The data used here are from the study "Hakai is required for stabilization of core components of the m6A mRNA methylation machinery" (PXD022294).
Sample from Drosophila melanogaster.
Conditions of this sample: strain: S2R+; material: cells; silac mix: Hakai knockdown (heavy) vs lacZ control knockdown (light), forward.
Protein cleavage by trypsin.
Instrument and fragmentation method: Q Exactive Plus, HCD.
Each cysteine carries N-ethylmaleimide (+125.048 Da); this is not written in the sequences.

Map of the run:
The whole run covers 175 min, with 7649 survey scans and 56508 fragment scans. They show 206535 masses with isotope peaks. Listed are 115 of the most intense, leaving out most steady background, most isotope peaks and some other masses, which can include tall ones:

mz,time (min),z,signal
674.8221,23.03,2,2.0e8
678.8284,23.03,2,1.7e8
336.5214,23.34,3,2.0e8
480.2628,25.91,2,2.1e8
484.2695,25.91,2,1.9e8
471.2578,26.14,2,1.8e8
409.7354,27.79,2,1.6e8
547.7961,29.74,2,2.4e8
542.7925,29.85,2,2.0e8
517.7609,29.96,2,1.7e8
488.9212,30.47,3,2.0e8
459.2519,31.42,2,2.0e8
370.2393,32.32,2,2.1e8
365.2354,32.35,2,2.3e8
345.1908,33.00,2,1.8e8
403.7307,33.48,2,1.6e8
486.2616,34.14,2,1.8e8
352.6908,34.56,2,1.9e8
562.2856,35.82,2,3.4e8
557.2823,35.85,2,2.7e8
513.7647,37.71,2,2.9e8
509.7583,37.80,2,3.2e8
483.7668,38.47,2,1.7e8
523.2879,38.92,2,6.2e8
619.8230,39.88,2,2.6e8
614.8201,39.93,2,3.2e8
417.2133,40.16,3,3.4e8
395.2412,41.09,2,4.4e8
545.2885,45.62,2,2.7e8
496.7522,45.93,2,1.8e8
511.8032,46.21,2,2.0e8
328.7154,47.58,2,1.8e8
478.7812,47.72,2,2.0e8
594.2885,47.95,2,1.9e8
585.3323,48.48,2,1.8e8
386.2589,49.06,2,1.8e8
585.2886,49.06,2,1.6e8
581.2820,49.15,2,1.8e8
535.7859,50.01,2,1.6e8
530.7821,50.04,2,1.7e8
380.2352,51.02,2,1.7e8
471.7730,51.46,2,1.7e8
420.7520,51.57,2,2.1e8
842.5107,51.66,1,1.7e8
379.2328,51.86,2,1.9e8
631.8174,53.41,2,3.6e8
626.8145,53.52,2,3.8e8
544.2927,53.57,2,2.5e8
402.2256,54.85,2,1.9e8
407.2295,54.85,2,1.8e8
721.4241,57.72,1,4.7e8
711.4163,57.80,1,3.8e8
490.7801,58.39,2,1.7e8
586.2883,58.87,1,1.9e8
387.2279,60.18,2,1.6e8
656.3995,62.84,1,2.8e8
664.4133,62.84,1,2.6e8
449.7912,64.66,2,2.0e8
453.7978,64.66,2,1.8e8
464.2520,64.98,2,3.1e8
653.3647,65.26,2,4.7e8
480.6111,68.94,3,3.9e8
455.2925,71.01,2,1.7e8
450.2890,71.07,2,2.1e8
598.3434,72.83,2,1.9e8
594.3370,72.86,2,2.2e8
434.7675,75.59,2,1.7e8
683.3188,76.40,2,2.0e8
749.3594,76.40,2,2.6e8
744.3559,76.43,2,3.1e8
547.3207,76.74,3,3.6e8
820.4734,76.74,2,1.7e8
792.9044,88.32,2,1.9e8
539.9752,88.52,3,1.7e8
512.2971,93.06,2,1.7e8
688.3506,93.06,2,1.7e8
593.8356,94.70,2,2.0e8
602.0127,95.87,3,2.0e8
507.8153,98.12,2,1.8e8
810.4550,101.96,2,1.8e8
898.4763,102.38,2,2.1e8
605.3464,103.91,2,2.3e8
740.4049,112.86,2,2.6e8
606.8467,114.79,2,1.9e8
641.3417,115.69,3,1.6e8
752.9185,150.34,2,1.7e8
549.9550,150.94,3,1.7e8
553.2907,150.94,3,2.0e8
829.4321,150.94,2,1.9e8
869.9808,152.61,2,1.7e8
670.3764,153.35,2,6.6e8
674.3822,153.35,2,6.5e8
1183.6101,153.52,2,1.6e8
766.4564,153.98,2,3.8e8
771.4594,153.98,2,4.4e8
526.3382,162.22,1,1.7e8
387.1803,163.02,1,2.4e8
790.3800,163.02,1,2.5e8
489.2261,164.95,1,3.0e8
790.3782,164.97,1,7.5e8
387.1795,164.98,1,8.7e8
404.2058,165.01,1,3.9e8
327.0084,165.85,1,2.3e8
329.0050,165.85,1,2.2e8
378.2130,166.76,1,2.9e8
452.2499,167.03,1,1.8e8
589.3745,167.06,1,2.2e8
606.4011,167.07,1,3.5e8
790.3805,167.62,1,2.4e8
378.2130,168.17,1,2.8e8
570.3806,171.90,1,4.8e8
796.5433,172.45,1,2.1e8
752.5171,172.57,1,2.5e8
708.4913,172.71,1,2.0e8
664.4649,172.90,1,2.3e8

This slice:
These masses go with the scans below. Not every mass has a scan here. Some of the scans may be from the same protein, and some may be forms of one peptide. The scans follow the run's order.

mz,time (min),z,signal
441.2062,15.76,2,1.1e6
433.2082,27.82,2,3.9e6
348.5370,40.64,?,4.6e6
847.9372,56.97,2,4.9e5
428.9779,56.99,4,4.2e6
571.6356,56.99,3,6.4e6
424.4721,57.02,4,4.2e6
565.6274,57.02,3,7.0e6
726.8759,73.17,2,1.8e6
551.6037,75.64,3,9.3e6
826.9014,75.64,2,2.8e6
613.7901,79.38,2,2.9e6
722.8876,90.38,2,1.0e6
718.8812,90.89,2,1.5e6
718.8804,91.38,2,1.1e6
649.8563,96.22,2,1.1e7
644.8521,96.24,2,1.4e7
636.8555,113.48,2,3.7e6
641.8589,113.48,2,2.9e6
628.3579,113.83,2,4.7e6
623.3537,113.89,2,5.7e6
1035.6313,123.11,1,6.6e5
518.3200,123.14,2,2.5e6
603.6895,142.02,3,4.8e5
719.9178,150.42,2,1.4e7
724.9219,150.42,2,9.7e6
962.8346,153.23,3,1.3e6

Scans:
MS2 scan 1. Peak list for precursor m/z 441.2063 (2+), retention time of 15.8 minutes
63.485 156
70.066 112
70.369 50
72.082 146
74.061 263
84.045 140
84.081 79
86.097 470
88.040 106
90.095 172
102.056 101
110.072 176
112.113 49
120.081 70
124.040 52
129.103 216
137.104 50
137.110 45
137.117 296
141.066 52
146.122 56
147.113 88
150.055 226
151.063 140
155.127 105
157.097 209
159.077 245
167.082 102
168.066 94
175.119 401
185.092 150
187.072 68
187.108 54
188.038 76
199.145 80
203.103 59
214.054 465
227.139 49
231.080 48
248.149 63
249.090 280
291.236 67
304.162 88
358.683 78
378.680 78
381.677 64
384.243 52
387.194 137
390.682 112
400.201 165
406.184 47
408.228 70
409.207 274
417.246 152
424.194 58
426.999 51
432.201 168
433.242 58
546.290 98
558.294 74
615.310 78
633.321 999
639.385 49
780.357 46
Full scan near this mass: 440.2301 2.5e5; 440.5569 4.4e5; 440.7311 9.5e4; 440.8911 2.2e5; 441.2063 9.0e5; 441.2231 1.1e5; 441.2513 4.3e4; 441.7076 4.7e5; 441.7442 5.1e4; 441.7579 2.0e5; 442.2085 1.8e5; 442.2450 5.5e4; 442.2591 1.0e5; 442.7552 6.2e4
Peaks accounted for:
ion	m/z
y1	175.12
y2	304.16
y3	417.25
y4	546.29
y5	633.32
y6	780.36
y6++	390.68
b2	249.09
y5-H2O	615.31
y6-CH4SO++	358.68
y6-H2O++	381.68
b2-CH4SO	185.09
b2-H2O	231.08
a1	74.06
precursor-CH4SO++	409.21
precursor-H2O++	432.20
immonium E-H2O	84.05
immonium L/I	86.10
immonium E	102.06
Likeliest peptide: TM[Oxidation]SELER 0.99

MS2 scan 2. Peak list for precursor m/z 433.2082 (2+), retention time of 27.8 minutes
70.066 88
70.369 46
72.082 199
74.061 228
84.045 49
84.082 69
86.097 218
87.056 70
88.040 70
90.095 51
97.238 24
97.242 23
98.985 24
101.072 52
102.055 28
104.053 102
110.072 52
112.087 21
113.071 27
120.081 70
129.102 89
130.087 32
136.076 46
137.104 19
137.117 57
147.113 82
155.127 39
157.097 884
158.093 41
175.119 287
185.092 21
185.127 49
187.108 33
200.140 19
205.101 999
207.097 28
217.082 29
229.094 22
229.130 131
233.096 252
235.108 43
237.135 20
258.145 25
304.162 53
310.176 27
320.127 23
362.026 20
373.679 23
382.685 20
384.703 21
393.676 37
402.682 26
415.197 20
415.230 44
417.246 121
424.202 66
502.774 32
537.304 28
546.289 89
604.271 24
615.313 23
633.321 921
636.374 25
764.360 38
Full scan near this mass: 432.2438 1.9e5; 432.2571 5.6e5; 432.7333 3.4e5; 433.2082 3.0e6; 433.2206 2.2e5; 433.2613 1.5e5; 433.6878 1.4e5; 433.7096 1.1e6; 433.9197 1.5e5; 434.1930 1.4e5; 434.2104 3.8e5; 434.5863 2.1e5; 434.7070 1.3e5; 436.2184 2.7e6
Relative to scan 1, this peptide measures about 16.00 Da lighter. Shared peaks include that scan's y1, y2, y3, y4 and y5. Shifted by that mass, divided by the ion's charge: that scan's b2 to 233.10, y6 to 764.36, y6++ to 382.69.
Peaks accounted for:
ion	m/z
y1	175.12
y2	304.16
y3	417.25
y4	546.29
y5	633.32
y6	764.36
y6++	382.69
b2	233.10
b3	320.13
y1-NH3	158.09
y5-H2O	615.31
y6-H2O++	373.68
a1	74.06
a2	205.10
precursor-H2O++	424.20
internal SE	217.08
immonium E-H2O	84.05
immonium L/I	86.10
immonium E	102.06
immonium M	104.05
immonium R-NH3	112.09
Likeliest peptide: TMSELER 0.99

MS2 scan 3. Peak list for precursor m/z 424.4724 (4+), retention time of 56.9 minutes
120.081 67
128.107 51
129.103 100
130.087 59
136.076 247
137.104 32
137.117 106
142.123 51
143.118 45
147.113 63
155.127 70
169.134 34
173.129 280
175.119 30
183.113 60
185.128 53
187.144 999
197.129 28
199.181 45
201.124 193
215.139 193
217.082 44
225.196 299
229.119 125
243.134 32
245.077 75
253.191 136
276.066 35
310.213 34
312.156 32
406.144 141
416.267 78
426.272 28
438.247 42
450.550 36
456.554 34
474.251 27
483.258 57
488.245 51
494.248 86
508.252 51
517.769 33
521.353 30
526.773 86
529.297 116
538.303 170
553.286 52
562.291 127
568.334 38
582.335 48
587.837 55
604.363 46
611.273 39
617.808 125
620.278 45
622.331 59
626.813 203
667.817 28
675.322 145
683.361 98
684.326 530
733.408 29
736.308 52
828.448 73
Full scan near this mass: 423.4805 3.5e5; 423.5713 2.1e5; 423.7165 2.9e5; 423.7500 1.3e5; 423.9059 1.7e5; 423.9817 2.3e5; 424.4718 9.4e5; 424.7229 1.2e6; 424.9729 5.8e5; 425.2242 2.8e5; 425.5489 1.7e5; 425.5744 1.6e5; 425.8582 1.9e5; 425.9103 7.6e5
Peaks accounted for:
ion	m/z
y1	147.11
y4	438.25
y7	828.45
y8++	483.26
y9++	526.77
y10++	562.29
y11++	626.81
y12++	684.33
y12+++	456.55
y13+++	494.25
b2	215.14
y1-H2O	129.10
y1-NH3	130.09
y8-H2O++	474.25
y9-H2O++	517.77
y10-H2O++	553.29
y11-H2O++	617.81
y12-H2O++	675.32
b2-H2O	197.13
b3-H2O	310.21
a2	187.14
internal ID-CO	201.12
internal DE-CO	217.08
internal ID	229.12
internal DE	245.08
immonium F	120.08
Likeliest peptide: TIIDEASHSFRPGHK 0.99

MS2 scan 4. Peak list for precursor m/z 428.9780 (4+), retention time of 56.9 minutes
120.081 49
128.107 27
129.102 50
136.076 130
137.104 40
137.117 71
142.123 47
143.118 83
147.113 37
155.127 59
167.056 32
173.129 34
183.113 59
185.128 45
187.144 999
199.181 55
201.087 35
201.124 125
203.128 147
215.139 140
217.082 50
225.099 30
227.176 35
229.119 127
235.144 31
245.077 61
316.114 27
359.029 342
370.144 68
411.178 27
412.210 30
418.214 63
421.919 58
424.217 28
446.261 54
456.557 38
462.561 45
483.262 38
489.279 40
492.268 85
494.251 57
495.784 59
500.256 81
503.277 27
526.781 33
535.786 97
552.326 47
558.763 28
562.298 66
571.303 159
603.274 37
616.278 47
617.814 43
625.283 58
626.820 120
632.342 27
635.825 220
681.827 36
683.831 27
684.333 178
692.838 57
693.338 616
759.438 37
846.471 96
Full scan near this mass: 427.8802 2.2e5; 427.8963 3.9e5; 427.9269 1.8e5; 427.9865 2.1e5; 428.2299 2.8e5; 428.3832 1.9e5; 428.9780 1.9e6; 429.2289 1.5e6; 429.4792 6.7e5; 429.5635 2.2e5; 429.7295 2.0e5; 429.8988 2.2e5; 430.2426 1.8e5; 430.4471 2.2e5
Relative to scan 3, the neutral mass is about 18.02 Da heavier. The peaks in common include that scan's b2. Moved by the same mass, divided by the ion's charge: scan 3's y7 to 846.47, y8++ to 492.27, y9++ to 535.79, y10++ to 571.30, y11++ to 635.83.
Peaks accounted for:
ion	m/z
y1	155.13
y4	446.26
y6	759.44
y7	846.47
y8++	492.27
y9++	535.79
y10++	571.30
y11++	635.83
y11+++	424.22
y12++	693.34
y12+++	462.56
y13+++	500.26
b2	215.14
y1-H2O	137.12
y8-H2O++	483.26
y9-H2O++	526.78
y10-H2O++	562.30
y11-H2O++	626.82
y12-H2O++	684.33
a2	187.14
internal II-CO	199.18
internal EA	201.09
internal ID-CO	201.12
internal DE-CO	217.08
internal SH	225.10
internal II	227.18
internal ID	229.12
internal DE	245.08
internal DEA	316.11
immonium F	120.08
Likeliest peptide: TIIDEASHSFR[Label:13C(6)15N(4)]PGHK[Label:13C(6)15N(2)] 0.99

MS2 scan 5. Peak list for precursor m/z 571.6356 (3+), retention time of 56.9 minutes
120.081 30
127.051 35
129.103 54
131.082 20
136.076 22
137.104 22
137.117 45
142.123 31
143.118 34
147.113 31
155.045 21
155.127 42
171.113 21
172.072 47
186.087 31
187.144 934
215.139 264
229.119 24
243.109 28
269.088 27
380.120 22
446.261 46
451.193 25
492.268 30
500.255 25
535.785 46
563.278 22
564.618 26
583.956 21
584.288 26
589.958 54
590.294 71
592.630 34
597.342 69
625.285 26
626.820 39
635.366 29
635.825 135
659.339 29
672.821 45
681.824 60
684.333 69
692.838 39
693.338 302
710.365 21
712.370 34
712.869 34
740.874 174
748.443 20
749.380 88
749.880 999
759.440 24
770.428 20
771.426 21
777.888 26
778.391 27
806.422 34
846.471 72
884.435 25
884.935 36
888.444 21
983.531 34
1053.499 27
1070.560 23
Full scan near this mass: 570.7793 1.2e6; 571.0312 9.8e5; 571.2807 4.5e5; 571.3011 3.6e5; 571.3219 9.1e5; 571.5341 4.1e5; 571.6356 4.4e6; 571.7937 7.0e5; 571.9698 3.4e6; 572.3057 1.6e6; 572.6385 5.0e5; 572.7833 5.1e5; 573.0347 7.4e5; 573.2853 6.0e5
The same neutral mass as scan 4, in a different charge state and at about the same time. Shared peaks include that scan's y4, y6, y7, y8++, y9++, y11++, y12++ and y13+++.
Peaks accounted for:
ion	m/z
y1	155.13
y4	446.26
y6	759.44
y7	846.47
y8	983.53
y8++	492.27
y9	1070.56
y9++	535.79
y11++	635.83
y12++	693.34
y13++	749.88
y13+++	500.26
y14++	806.42
b2	215.14
y1-H2O	137.12
y11-H2O++	626.82
y12-H2O++	684.33
y13-H2O++	740.87
a2	187.14
internal ID	229.12
immonium F	120.08
Likeliest peptide: TIIDEASHSFR[Label:13C(6)15N(4)]PGHK[Label:13C(6)15N(2)] 0.99

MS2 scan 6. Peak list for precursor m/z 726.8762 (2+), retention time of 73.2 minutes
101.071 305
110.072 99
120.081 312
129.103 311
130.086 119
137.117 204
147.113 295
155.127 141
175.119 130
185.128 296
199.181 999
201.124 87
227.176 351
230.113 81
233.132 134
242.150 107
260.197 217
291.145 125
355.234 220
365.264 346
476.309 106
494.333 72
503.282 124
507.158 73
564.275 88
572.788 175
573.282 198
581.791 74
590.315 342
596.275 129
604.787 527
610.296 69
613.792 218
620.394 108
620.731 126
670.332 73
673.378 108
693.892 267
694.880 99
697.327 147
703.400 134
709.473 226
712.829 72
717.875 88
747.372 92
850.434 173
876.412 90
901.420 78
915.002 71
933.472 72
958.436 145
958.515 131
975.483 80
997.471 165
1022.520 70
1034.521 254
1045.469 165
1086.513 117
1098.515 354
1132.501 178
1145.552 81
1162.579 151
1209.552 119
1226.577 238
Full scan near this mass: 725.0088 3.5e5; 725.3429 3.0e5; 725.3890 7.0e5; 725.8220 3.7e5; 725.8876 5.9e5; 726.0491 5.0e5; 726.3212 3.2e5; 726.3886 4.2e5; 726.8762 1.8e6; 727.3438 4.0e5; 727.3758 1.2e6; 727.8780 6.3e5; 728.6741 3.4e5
Peaks accounted for:
ion	m/z
y1	147.11
y2	260.20
y4	503.28
y5	590.32
y6	703.40
y7	850.43
y8	997.47
y9	1098.52
y10	1226.58
y10++	613.79
y11++	670.33
b2	227.18
b3	355.23
y1-H2O	129.10
y1-NH3	130.09
y8-CH4SO	933.47
y9-CH4SO	1034.52
y10-CH4SO	1162.58
y10-NH3	1209.55
y10-CH4SO++	581.79
y10-H2O++	604.79
a2	199.18
precursor-CH4SO++	694.88
precursor-H2O++	717.88
internal LS	201.12
internal QT	230.11
internal IQ	242.15
immonium Q	101.07
Likeliest peptide: LIQTM[Oxidation]M[Oxidation]LSNELK 0.99

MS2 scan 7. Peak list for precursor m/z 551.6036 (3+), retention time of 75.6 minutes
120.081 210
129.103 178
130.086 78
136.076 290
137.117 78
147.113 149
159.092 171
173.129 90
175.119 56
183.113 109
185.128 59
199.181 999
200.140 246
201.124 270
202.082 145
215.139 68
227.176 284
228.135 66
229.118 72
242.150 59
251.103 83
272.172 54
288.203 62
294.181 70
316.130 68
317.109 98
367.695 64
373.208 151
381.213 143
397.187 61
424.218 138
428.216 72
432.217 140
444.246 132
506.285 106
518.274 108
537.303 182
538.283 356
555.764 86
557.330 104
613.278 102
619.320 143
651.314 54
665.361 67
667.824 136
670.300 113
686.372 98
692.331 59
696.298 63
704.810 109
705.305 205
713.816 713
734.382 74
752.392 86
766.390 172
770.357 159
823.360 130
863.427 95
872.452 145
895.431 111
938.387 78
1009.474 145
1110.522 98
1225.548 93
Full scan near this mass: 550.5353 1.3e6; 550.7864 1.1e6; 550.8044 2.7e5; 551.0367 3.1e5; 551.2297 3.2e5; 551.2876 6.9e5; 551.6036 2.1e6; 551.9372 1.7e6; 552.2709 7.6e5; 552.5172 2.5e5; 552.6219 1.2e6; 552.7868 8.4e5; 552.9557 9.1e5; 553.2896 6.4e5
Peaks accounted for:
ion	m/z
y1	147.11
y2	294.18
y3	381.21
y4	518.27
y5	619.32
y6	766.39
y7	895.43
y8	1009.47
y9	1110.52
y9++	555.76
y10	1225.55
y10++	613.28
y11++	670.30
y12++	713.82
y13++	770.36
b2	227.18
y1-H2O	129.10
y1-NH3	130.09
y12-H2O++	704.81
y12-NH3++	705.31
a2	199.18
internal LS-CO	173.13
internal LS-H2O	183.11
internal LS	201.12
internal SN	202.08
internal SND	317.11
immonium F	120.08
Likeliest peptide: LLSNDTNEFTHSFK 0.99
Likely interfering peptide: EVWEIAPEK, 2+, precursor 550.79. Ions: b2 229.12, y3 373.21, y4 444.25, y5 557.33, y6 686.37, y7 872.45

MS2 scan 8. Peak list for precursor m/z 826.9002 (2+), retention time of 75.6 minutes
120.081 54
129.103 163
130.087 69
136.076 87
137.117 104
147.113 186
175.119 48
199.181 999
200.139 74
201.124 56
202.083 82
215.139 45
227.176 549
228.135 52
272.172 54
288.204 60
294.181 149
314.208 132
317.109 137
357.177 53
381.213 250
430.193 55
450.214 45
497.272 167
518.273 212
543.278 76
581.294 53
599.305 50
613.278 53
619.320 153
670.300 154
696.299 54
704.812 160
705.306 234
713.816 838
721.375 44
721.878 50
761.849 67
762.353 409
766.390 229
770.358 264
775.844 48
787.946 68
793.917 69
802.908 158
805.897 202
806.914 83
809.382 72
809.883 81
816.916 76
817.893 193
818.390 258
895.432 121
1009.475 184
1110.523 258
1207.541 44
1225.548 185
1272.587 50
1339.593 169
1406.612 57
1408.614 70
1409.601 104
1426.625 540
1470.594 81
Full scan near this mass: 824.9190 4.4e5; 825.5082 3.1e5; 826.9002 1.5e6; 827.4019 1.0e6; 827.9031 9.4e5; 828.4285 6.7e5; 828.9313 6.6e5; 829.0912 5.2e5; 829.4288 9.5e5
The same neutral mass as scan 7, at another charge and at about the same time. Recurring here: that scan's y7, y8, y9, y10, y10++, y11++, y12++ and y13++.
Peaks accounted for:
ion	m/z
y1	147.11
y2	294.18
y3	381.21
y4	518.27
y5	619.32
y6	766.39
y7	895.43
y8	1009.48
y9	1110.52
y10	1225.55
y10++	613.28
y11	1339.59
y11++	670.30
y12	1426.63
y12++	713.82
y13++	770.36
b2	227.18
b3	314.21
b5	543.28
b11	1272.59
y1-H2O	129.10
y1-NH3	130.09
y10-H2O	1207.54
y12-H2O	1408.61
y12-NH3	1409.60
y12-H2O++	704.81
y12-NH3++	705.31
y13-NH3++	761.85
a2	199.18
precursor-H2O++	817.89
precursor-NH3++	818.39
internal LS	201.12
internal SN	202.08
internal SND	317.11
internal LSND	430.19
immonium F	120.08
Likeliest peptide: LLSNDTNEFTHSFK 0.99

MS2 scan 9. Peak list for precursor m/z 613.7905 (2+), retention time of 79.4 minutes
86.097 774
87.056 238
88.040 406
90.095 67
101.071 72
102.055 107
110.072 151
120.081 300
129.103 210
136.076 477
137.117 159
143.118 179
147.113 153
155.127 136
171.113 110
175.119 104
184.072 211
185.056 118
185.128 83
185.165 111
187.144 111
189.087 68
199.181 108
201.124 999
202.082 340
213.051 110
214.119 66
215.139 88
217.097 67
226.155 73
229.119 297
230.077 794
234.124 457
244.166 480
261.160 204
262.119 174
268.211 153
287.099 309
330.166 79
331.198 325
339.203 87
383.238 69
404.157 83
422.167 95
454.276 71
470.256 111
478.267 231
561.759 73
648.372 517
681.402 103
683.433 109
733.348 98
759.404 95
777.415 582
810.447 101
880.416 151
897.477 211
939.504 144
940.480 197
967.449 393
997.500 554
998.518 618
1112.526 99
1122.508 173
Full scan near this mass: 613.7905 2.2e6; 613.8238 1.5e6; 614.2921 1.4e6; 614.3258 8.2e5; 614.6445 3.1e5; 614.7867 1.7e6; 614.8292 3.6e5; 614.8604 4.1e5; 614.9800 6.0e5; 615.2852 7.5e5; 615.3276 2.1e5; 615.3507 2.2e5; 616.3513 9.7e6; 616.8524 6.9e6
Peaks accounted for:
ion	m/z
y1	147.11
y2	244.17
y3	331.20
y4	478.27
y6	648.37
y7	777.42
y8	940.48
y9	997.50
y10	1112.53
b2	230.08
b3	287.10
y1-H2O	129.10
y2-H2O	226.16
y7-H2O	759.40
b2-NH3	213.05
a1	87.06
a2	202.08
internal GI-CO	143.12
internal GI	171.11
internal IF	261.16
immonium L/I	86.10
immonium D	88.04
immonium E	102.06
immonium F	120.08
immonium Y	136.08
Likeliest peptide: NDGYEGIFSPK 0.99

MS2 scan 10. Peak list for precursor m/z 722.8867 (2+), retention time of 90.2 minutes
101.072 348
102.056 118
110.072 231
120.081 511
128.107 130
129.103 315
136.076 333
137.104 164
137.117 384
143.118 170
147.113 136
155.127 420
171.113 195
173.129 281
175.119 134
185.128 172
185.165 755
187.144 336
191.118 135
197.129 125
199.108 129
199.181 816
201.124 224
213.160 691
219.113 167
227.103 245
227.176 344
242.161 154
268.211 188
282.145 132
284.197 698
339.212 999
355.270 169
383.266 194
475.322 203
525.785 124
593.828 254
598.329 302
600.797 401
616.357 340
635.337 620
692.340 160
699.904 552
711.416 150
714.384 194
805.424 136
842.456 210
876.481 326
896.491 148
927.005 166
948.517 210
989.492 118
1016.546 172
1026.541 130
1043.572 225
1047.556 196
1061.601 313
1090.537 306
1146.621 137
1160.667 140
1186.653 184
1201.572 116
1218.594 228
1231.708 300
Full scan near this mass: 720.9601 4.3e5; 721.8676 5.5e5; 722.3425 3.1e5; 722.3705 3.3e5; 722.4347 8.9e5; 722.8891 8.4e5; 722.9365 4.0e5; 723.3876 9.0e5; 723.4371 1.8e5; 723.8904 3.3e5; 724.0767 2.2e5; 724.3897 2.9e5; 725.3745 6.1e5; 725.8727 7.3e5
Against scan 6, this peptide measures about 7.98 Da lighter. Shared peaks include that scan's b2. Shifted by that mass: scan 6's y7 to 842.46, y8 to 989.49, y9 to 1090.54, y10 to 1218.59.
Peaks accounted for:
ion	m/z
y1	155.13
y2	268.21
y5	598.33
y6	711.42
y7	842.46
y8	989.49
y9	1090.54
y10	1218.59
b2	227.18
y1-H2O	137.12
y9-CH4SO	1026.54
y10-NH3	1201.57
y10-H2O++	600.80
a2	199.18
immonium Q	101.07
immonium E	102.06
Likeliest peptide: LIQTM[Oxidation]MLSNELK[Label:13C(6)15N(2)] 0.95

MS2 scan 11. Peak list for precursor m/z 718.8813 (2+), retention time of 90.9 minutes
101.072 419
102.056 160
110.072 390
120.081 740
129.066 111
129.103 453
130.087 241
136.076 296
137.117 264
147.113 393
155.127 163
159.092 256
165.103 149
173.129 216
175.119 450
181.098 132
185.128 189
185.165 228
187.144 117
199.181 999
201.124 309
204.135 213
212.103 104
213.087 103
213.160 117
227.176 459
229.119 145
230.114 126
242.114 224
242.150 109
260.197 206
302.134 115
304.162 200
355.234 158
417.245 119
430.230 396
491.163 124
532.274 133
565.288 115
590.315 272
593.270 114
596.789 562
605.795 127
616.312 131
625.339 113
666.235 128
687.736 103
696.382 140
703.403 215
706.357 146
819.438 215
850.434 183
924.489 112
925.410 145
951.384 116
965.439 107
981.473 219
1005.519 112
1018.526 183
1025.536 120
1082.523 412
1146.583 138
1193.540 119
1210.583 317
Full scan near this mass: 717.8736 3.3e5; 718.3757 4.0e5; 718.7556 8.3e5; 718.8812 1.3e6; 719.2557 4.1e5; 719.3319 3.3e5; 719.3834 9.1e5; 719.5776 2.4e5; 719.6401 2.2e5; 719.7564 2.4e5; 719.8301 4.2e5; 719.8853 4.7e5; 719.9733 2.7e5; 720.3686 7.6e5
Against scan 6, this peptide measures about 15.99 Da lighter. Shared peaks include that scan's b2, b3, y1, y2, y5, y6 and y7. Shifted by that mass, divided by the ion's charge: scan 6's y8 to 981.47, y9 to 1082.52, y10 to 1210.58, y10++ to 605.80.
Peaks accounted for:
ion	m/z
y1	147.11
y2	260.20
y5	590.32
y6	703.40
y7	850.43
y8	981.47
y9	1082.52
y10	1210.58
y10++	605.80
b2	227.18
b3	355.23
y1-H2O	129.10
y1-NH3	130.09
y9-CH4SO	1018.53
y10-CH4SO	1146.58
y10-H2O++	596.79
a2	199.18
immonium Q	101.07
immonium E	102.06
Likeliest peptide: LIQTMM[Oxidation]LSNELK 0.98

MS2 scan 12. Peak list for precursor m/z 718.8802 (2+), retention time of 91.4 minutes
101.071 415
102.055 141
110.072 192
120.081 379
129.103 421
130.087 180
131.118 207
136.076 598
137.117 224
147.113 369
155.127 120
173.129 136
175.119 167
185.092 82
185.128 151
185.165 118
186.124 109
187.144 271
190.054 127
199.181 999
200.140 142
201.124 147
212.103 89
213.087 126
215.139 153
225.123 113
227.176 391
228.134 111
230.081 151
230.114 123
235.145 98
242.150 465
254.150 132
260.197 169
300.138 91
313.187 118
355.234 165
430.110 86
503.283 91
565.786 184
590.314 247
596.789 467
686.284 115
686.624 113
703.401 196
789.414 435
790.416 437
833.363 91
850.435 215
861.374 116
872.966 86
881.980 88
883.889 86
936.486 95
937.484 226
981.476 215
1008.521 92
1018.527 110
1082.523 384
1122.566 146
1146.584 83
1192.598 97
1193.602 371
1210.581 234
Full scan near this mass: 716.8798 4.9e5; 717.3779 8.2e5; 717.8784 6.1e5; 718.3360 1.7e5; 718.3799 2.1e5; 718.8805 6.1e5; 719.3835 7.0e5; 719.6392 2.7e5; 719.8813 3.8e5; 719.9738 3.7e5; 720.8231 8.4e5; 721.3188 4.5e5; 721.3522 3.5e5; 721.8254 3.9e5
The same precursor as scan 11. Shared peaks include scan 11's y1, y2, y5, y6, y7, y8, y9 and y10.
Peaks accounted for:
ion	m/z
y1	147.11
y2	260.20
y4	503.28
y5	590.31
y6	703.40
y7	850.44
y8	981.48
y9	1082.52
y10	1210.58
b2	227.18
b3	355.23
y1-H2O	129.10
y1-NH3	130.09
y9-CH4SO	1018.53
y10-CH4SO	1146.58
y10-H2O++	596.79
a2	199.18
immonium Q	101.07
immonium E	102.06
Likeliest peptide: LIQTMM[Oxidation]LSNELK 0.98

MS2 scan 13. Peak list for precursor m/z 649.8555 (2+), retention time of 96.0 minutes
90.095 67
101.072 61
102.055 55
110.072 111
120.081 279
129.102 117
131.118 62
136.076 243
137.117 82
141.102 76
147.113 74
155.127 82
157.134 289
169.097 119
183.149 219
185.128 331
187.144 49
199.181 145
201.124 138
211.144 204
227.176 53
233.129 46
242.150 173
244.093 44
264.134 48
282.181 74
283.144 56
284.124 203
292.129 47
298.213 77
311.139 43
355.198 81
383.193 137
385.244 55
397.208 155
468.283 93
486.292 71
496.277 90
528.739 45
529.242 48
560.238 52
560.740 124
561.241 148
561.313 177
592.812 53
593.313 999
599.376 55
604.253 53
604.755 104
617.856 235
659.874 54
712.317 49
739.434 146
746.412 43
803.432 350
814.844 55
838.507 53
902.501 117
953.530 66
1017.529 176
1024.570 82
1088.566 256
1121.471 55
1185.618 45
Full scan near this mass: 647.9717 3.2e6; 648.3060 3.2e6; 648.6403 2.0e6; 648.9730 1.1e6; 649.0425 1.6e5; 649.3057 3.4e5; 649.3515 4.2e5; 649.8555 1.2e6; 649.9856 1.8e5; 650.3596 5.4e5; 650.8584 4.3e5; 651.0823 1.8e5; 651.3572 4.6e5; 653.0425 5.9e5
Peaks accounted for:
ion	m/z
y1	185.13
y2	298.21
y3	385.24
y4	486.29
y5	599.38
y6	746.41
y7	803.43
y8	902.50
y9	1017.53
y10	1088.57
y11	1185.62
y11++	593.31
b2	211.14
b3	282.18
b4	397.21
b5	496.28
y4-H2O	468.28
y7-CH4SO	739.43
y8-CH4SO	838.51
y9-CH4SO	953.53
y10-CH4SO	1024.57
y11-CH4SO++	561.31
a2	183.15
precursor-CH4SO++	617.86
internal PA-CO	141.10
internal PA	169.10
internal SL	201.12
internal PAD	284.12
internal PADV	383.19
Likeliest peptide: LPADVGM[Oxidation]LTSLR[Label:13C(6)15N(4)] 0.99

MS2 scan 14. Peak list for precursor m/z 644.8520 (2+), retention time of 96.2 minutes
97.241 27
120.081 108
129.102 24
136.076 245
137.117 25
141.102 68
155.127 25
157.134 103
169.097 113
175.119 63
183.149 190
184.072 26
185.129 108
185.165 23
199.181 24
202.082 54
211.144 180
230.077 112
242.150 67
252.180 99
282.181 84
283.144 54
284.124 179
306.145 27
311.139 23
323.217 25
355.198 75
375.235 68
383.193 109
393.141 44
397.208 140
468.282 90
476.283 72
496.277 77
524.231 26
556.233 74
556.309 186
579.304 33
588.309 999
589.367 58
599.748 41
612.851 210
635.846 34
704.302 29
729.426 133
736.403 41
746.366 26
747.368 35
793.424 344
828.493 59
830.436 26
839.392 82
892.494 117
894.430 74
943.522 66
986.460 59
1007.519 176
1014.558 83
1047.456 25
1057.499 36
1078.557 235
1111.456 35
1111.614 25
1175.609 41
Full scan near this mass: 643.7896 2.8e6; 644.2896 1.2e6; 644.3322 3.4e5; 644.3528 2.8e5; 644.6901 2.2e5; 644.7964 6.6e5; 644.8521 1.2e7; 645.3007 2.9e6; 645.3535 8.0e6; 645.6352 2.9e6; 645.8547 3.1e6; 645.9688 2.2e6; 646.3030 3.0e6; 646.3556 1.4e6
Relative to scan 13, the neutral mass is about 10.01 Da lighter. Recurring here: that scan's b2, b3, b4 and b5. Moved by the same mass: that scan's y1 to 175.12, y3 to 375.24, y4 to 476.28, y5 to 589.37, y6 to 736.40.
Peaks accounted for:
ion	m/z
y1	175.12
y3	375.24
y4	476.28
y5	589.37
y6	736.40
y7	793.42
y8	892.49
y9	1007.52
y10	1078.56
y11	1175.61
y11++	588.31
b2	211.14
b3	282.18
b4	397.21
b5	496.28
y7-CH4SO	729.43
y8-CH4SO	828.49
y9-CH4SO	943.52
y10-CH4SO	1014.56
y11-CH4SO	1111.61
y11-CH4SO++	556.31
y11-H2O++	579.30
a2	183.15
a5	468.28
precursor-CH4SO++	612.85
precursor-H2O++	635.85
internal PA-CO	141.10
internal PA	169.10
internal PAD	284.12
internal PADV	383.19
Likeliest peptide: LPADVGM[Oxidation]LTSLR 0.99

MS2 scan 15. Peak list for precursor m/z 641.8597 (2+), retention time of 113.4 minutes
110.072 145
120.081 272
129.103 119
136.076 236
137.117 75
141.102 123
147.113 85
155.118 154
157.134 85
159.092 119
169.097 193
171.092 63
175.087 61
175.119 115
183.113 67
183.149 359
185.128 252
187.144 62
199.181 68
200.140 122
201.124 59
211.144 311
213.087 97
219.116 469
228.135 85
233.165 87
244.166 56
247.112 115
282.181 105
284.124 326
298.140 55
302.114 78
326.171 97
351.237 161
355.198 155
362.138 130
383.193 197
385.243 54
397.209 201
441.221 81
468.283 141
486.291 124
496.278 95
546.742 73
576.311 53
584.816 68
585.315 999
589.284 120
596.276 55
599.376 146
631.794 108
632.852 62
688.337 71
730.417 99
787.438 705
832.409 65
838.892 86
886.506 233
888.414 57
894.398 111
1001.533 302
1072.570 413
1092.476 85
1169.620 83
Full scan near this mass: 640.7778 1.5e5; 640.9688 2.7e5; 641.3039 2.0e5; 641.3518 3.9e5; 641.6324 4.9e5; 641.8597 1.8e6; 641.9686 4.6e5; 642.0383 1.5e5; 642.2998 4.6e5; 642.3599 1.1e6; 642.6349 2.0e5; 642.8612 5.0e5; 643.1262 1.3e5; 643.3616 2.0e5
Compared with scan 13, this peptide measures about 15.99 Da lighter. Shared peaks include that scan's b2, b3, b4, b5, y1, y3, y4 and y5. Moved by the same mass: that scan's y6 to 730.42, y7 to 787.44, y8 to 886.51, y9 to 1001.53, y10 to 1072.57.
Peaks accounted for:
ion	m/z
y1	185.13
y3	385.24
y4	486.29
y5	599.38
y6	730.42
y7	787.44
y8	886.51
y9	1001.53
y10	1072.57
y11	1169.62
y11++	585.32
b2	211.14
b3	282.18
b4	397.21
b5	496.28
y4-H2O	468.28
y11-H2O++	576.31
a2	183.15
precursor-H2O++	632.85
internal PA-CO	141.10
internal PA	169.10
internal SL-H2O	183.11
internal SL	201.12
internal PAD	284.12
internal PADV	383.19
Likeliest peptide: LPADVGMLTSLR[Label:13C(6)15N(4)] 0.99

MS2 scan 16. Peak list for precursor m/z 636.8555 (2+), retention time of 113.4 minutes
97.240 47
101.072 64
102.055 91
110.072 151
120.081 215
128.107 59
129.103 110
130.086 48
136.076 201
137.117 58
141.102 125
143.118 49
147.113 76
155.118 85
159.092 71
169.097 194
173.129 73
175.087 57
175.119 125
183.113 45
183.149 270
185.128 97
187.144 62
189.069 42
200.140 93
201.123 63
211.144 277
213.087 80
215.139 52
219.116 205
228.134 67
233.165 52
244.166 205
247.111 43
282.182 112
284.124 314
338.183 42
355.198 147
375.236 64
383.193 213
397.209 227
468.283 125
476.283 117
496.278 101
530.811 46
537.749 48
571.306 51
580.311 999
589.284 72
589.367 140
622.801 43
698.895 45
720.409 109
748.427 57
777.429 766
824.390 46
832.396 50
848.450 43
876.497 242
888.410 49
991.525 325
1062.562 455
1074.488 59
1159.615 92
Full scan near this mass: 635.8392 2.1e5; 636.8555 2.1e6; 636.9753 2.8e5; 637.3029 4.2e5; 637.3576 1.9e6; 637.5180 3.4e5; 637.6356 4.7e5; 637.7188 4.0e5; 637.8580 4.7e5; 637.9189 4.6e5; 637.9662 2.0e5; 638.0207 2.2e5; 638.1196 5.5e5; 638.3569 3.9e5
Against scan 15, this peptide measures about 10.01 Da lighter. The peaks in common include scan 15's b2, b3, b4 and b5. Shifted by that mass: scan 15's y1 to 175.12, y3 to 375.24, y4 to 476.28, y5 to 589.37, y6 to 720.41.
Peaks accounted for:
ion	m/z
y1	175.12
y3	375.24
y4	476.28
y5	589.37
y6	720.41
y7	777.43
y8	876.50
y9	991.53
y10	1062.56
y11	1159.62
y11++	580.31
b2	211.14
b3	282.18
b4	397.21
b5	496.28
y11-H2O++	571.31
a2	183.15
a5	468.28
internal PA-CO	141.10
internal PA	169.10
internal SL-CO	173.13
internal SL-H2O	183.11
internal LT-CO	187.14
internal GM	189.07
internal SL	201.12
internal LT	215.14
internal PAD	284.12
internal PADV	383.19
Likeliest peptide: LPADVGMLTSLR 0.99

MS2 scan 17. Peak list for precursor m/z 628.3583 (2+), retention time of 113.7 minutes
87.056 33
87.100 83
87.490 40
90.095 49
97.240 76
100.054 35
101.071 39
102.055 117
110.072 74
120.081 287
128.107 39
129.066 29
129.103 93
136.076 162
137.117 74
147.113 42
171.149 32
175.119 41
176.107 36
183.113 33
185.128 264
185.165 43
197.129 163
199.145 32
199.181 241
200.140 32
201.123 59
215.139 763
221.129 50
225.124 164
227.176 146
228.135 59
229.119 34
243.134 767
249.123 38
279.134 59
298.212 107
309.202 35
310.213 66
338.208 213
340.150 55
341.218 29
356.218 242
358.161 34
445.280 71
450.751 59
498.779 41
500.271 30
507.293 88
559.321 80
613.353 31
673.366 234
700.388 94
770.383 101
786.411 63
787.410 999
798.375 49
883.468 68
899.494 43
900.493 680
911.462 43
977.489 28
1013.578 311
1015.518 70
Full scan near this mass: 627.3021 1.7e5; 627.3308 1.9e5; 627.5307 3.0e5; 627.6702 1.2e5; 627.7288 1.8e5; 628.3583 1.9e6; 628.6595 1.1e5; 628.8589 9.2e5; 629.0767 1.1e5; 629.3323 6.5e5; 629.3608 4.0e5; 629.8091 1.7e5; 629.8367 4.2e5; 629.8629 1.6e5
Peaks accounted for:
ion	m/z
y1	185.13
y2	298.21
y3	445.28
y4	559.32
y5	673.37
y6	787.41
y7	900.49
y7++	450.75
y8	1013.58
y8++	507.29
b2	243.13
b3	356.22
y6-NH3	770.38
y7-NH3	883.47
y8-NH3++	498.78
b2-H2O	225.12
b3-H2O	338.21
a1	102.06
a2	215.14
internal LL-CO	199.18
internal LN-CO	200.14
internal LL	227.18
internal LN	228.14
internal LLN	341.22
immonium N	87.06
immonium F	120.08
Likeliest peptide: ELLLNNNFLR[Label:13C(6)15N(4)] 0.99

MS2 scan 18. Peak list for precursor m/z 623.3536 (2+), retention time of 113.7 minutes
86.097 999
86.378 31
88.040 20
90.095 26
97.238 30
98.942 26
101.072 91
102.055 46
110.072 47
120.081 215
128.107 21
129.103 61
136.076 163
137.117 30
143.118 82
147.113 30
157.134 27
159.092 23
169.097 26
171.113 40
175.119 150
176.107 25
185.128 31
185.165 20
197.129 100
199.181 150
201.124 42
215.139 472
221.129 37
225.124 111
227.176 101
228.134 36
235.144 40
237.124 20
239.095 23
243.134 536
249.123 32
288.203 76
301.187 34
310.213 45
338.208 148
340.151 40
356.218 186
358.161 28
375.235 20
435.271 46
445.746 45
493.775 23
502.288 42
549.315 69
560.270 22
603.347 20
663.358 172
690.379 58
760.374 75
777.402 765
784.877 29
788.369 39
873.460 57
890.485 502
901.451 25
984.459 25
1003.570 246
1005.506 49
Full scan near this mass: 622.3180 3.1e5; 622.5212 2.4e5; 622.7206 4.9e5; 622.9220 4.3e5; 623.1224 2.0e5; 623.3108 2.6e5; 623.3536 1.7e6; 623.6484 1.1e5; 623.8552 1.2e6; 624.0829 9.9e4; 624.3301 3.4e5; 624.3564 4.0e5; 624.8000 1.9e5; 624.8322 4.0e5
Against scan 17, this peptide measures about 10.01 Da lighter. Recurring here: that scan's b2 and b3. Moved by the same mass: that scan's y1 to 175.12, y2 to 288.20, y3 to 435.27, y4 to 549.32, y5 to 663.36.
Peaks accounted for:
ion	m/z
y1	175.12
y2	288.20
y3	435.27
y4	549.32
y5	663.36
y6	777.40
y7	890.49
y7++	445.75
y8	1003.57
y8++	502.29
b2	243.13
b3	356.22
y6-NH3	760.37
y7-NH3	873.46
y8-NH3++	493.78
b2-H2O	225.12
b3-H2O	338.21
a1	102.06
a2	215.14
internal LL-CO	199.18
internal LL	227.18
internal LN	228.13
immonium L/I	86.10
immonium F	120.08
Likeliest peptide: ELLLNNNFLR 0.99

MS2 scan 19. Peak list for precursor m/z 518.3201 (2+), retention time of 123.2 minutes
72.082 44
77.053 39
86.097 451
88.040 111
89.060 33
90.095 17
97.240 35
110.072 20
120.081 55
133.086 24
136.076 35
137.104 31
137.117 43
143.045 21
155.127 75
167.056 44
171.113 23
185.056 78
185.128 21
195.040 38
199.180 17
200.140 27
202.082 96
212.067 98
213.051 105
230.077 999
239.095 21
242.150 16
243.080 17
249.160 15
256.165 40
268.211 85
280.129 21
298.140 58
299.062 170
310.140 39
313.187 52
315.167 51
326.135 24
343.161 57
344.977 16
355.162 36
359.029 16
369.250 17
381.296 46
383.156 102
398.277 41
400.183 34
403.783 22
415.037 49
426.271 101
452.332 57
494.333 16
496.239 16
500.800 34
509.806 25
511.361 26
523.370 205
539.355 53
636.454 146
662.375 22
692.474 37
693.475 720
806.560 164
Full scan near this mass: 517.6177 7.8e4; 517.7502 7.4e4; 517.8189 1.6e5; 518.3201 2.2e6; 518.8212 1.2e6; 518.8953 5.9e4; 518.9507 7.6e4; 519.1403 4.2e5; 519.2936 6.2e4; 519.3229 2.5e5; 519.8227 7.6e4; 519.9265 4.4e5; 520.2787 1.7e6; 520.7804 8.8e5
Peaks accounted for:
ion	m/z
y1	155.13
y2	268.21
y3	381.30
y4	452.33
y5	523.37
y6	636.45
y7	693.48
y8	806.56
y8++	403.78
b2	230.08
b3	343.16
b4	400.18
y1-H2O	137.12
b2-H2O	212.07
b2-NH3	213.05
b3-NH3	326.14
b4-NH3	383.16
b5-NH3	496.24
a1	88.04
a2	202.08
a3	315.17
precursor-NH3++	509.81
internal IG	171.11
internal LA	185.13
internal GLA	242.15
internal LAA	256.17
internal GLAA	313.19
internal LAAL	369.25
immonium L/I	86.10
Likeliest peptide: DNIGLAALLK[Label:13C(6)15N(2)] 0.99

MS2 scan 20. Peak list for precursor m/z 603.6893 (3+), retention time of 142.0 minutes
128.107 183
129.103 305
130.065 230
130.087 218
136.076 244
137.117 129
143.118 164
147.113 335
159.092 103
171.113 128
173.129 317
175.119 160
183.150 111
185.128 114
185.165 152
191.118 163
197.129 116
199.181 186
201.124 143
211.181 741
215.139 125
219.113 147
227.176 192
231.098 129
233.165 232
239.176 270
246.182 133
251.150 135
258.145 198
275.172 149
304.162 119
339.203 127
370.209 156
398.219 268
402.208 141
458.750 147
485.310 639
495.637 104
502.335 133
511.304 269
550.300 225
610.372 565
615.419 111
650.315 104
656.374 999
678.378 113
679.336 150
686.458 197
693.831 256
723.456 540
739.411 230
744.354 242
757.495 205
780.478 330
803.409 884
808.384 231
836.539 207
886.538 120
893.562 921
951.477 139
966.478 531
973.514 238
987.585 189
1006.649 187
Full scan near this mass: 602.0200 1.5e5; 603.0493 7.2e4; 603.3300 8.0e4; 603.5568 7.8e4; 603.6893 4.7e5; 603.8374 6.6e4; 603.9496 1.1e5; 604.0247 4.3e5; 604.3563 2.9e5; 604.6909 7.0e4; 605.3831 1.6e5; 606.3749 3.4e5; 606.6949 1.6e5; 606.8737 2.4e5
Peaks accounted for:
ion	m/z
y1	147.11
y2	275.17
y4	485.31
y6	656.37
y7	803.41
y7++	402.21
y8++	458.75
y9	973.51
b3	398.22
b4	511.30
b5	610.37
b6	723.46
b7	836.54
b8	893.56
b9	1006.65
y1-H2O	129.10
y1-NH3	130.09
y2-NH3	258.15
y7-CH4SO	739.41
y7-CH4SO++	370.21
a2	233.17
internal LG-CO	143.12
internal LG	171.11
internal IL-CO	199.18
internal IL	227.18
internal HL	251.15
internal PLQ	339.20
Likeliest peptide: LFHLVILGLM[Oxidation]GNPLQK 0.99

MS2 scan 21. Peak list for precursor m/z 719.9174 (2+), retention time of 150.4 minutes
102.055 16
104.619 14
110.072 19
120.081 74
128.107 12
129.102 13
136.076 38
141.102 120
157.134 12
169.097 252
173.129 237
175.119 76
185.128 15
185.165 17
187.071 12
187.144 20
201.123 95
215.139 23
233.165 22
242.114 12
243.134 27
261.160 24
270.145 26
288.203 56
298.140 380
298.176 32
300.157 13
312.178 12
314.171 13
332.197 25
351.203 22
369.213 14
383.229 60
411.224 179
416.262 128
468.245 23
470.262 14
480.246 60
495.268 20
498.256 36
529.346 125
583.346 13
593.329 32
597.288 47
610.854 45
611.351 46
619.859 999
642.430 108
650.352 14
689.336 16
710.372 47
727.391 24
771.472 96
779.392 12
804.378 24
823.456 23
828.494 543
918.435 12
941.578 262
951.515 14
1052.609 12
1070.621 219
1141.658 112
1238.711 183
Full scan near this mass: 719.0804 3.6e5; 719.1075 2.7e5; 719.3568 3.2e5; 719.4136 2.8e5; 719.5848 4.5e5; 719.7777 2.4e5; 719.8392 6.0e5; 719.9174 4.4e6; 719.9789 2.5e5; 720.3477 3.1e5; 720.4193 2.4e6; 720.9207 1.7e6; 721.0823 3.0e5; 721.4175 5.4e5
Peaks accounted for:
ion	m/z
y1	175.12
y2	288.20
y3	416.26
y4	529.35
y5	642.43
y6	771.47
y7	828.49
y8	941.58
y9	1070.62
y10	1141.66
y11	1238.71
y11++	619.86
b2	201.12
b3	298.18
b4	369.21
b5	498.26
y9-H2O	1052.61
y11-H2O++	610.85
b4-H2O	351.20
b5-H2O	480.25
b6-H2O	593.33
b7-H2O	650.35
b8-H2O	779.39
a2	173.13
a5	470.26
internal PA-CO	141.10
internal PA	169.10
internal GE	187.07
internal EL-CO	215.14
internal EL	243.13
internal PAE	298.14
internal ELG	300.16
internal AEL	314.17
internal LPAE	411.22
internal PAELG	468.25
internal PAELGE	597.29
immonium E	102.06
y11-H2O++ isotope	611.35
Likeliest peptide: SLPAELGELIQLR 0.99

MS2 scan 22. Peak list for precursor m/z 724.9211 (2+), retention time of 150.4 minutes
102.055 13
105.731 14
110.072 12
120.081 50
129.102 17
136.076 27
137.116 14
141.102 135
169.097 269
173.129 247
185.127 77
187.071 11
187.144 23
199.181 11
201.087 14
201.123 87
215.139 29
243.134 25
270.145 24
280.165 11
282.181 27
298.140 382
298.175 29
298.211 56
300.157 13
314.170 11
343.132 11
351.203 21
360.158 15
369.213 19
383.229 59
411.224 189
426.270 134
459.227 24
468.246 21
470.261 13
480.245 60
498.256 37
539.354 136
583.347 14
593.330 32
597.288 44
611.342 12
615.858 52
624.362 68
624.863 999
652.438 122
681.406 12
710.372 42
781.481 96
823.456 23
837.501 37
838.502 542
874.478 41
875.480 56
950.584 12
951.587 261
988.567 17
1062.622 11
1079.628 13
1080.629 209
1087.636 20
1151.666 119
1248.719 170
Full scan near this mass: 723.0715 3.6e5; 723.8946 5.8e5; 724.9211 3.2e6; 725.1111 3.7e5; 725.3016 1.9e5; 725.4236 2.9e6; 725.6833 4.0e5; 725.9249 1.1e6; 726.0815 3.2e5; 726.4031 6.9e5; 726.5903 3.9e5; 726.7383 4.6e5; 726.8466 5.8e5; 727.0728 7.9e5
Against scan 21, the neutral mass is about 10.01 Da heavier. Shared peaks include that scan's b2, b3, b4 and b5. Shifted by that mass: that scan's y1 to 185.13, y2 to 298.21, y3 to 426.27, y4 to 539.35, y5 to 652.44.
Peaks accounted for:
ion	m/z
y1	185.13
y2	298.21
y3	426.27
y4	539.35
y5	652.44
y6	781.48
y7	838.50
y8	951.59
y9	1080.63
y10	1151.67
y11	1248.72
y11++	624.86
y12++	681.41
b2	201.12
b3	298.18
b4	369.21
b5	498.26
b6	611.34
y9-H2O	1062.62
y11-H2O++	615.86
b3-H2O	280.17
b4-H2O	351.20
b5-H2O	480.25
b6-H2O	593.33
a2	173.13
a5	470.26
a6	583.35
internal PA-CO	141.10
internal PA	169.10
internal GE	187.07
internal AE	201.09
internal EL-CO	215.14
internal EL	243.13
internal LPA	282.18
internal PAE	298.14
internal ELG	300.16
internal AEL	314.17
internal LPAE	411.22
internal PAELG	468.25
internal PAELGE	597.29
immonium E	102.06
Likeliest peptide: SLPAELGELIQLR[Label:13C(6)15N(4)] 0.99

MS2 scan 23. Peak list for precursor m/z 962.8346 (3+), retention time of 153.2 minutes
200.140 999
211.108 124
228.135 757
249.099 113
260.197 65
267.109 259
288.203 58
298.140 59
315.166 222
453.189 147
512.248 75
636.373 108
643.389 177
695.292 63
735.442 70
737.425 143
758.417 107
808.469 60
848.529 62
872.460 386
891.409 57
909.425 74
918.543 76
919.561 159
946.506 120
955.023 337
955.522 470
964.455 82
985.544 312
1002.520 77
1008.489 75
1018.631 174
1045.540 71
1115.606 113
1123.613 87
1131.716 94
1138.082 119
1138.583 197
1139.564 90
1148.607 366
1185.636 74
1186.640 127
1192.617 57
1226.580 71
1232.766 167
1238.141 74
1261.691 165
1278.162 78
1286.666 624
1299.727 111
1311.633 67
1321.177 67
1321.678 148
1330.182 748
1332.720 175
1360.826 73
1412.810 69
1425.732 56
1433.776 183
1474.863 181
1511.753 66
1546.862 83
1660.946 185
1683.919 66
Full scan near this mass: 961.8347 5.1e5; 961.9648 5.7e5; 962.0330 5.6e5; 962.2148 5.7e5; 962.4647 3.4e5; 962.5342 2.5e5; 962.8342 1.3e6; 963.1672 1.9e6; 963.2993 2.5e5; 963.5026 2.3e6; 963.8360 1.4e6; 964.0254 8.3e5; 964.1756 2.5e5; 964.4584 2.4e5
Peaks accounted for:
ion	m/z
y2	288.20
y5	643.39
y6	758.42
y7	872.46
y8	985.54
y9	1148.61
y10	1261.69
y11	1332.72
y12	1433.78
y13	1546.86
y14	1683.92
y18++	1138.08
y20++	1238.14
y21++	1286.67
y22++	1330.18
b2	228.14
b3	315.17
y21-NH3++	1278.16
y22-H2O++	1321.18
y22-NH3++	1321.68
b2-NH3	211.11
b3-NH3	298.14
a2	200.14
internal EH-H2O	249.10
internal EH	267.11
y18++ isotope	1138.58
Likeliest peptide: NISPSLWEFEHLTALYLNDNQLLR 0.99

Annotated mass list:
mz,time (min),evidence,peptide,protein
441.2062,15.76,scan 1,TM[Oxidation]SELER,twin
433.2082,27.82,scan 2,TMSELER,twin
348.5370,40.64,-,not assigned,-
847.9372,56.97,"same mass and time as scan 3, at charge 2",TIIDEASHSFRPGHK,twin
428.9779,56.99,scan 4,TIIDEASHSFR[Label:13C(6)15N(4)]PGHK[Label:13C(6)15N(2)],twin
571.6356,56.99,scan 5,TIIDEASHSFR[Label:13C(6)15N(4)]PGHK[Label:13C(6)15N(2)],twin
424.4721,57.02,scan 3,TIIDEASHSFRPGHK,twin
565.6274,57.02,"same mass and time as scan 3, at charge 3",TIIDEASHSFRPGHK,twin
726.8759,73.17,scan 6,LIQTM[Oxidation]M[Oxidation]LSNELK,twin
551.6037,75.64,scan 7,LLSNDTNEFTHSFK,twin
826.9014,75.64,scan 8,LLSNDTNEFTHSFK,twin
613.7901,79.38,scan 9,NDGYEGIFSPK,twin
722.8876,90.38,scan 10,LIQTM[Oxidation]MLSNELK[Label:13C(6)15N(2)],twin
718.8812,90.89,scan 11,LIQTMM[Oxidation]LSNELK,twin
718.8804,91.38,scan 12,LIQTMM[Oxidation]LSNELK,twin
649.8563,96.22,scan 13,LPADVGM[Oxidation]LTSLR[Label:13C(6)15N(4)],twin
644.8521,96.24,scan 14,LPADVGM[Oxidation]LTSLR,twin
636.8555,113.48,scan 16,LPADVGMLTSLR,twin
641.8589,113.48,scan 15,LPADVGMLTSLR[Label:13C(6)15N(4)],twin
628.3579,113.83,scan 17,ELLLNNNFLR[Label:13C(6)15N(4)],twin
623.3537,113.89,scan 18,ELLLNNNFLR,twin
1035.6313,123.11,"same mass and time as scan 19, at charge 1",DNIGLAALLK[Label:13C(6)15N(2)],twin
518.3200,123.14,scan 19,DNIGLAALLK[Label:13C(6)15N(2)],twin
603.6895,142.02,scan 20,LFHLVILGLM[Oxidation]GNPLQK,twin
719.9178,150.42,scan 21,SLPAELGELIQLR,twin
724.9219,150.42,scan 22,SLPAELGELIQLR[Label:13C(6)15N(4)],twin
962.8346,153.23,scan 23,NISPSLWEFEHLTALYLNDNQLLR,twin

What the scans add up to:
- Scans 1, 2, 3, 4, 5, 6, 7, 8, 9, 10, 11, 12, 13, 14, 15, 16, 17, 18, 19, 20, 21, 22 and 23: 11 peptides of poly(A)-specific ribonuclease (twin, Q8IMX1). These scans cover residues 65-100, 111-133, 142-157, 274-284, 289-295, 342-351, 388-414 and 464-477 of its 567 residues.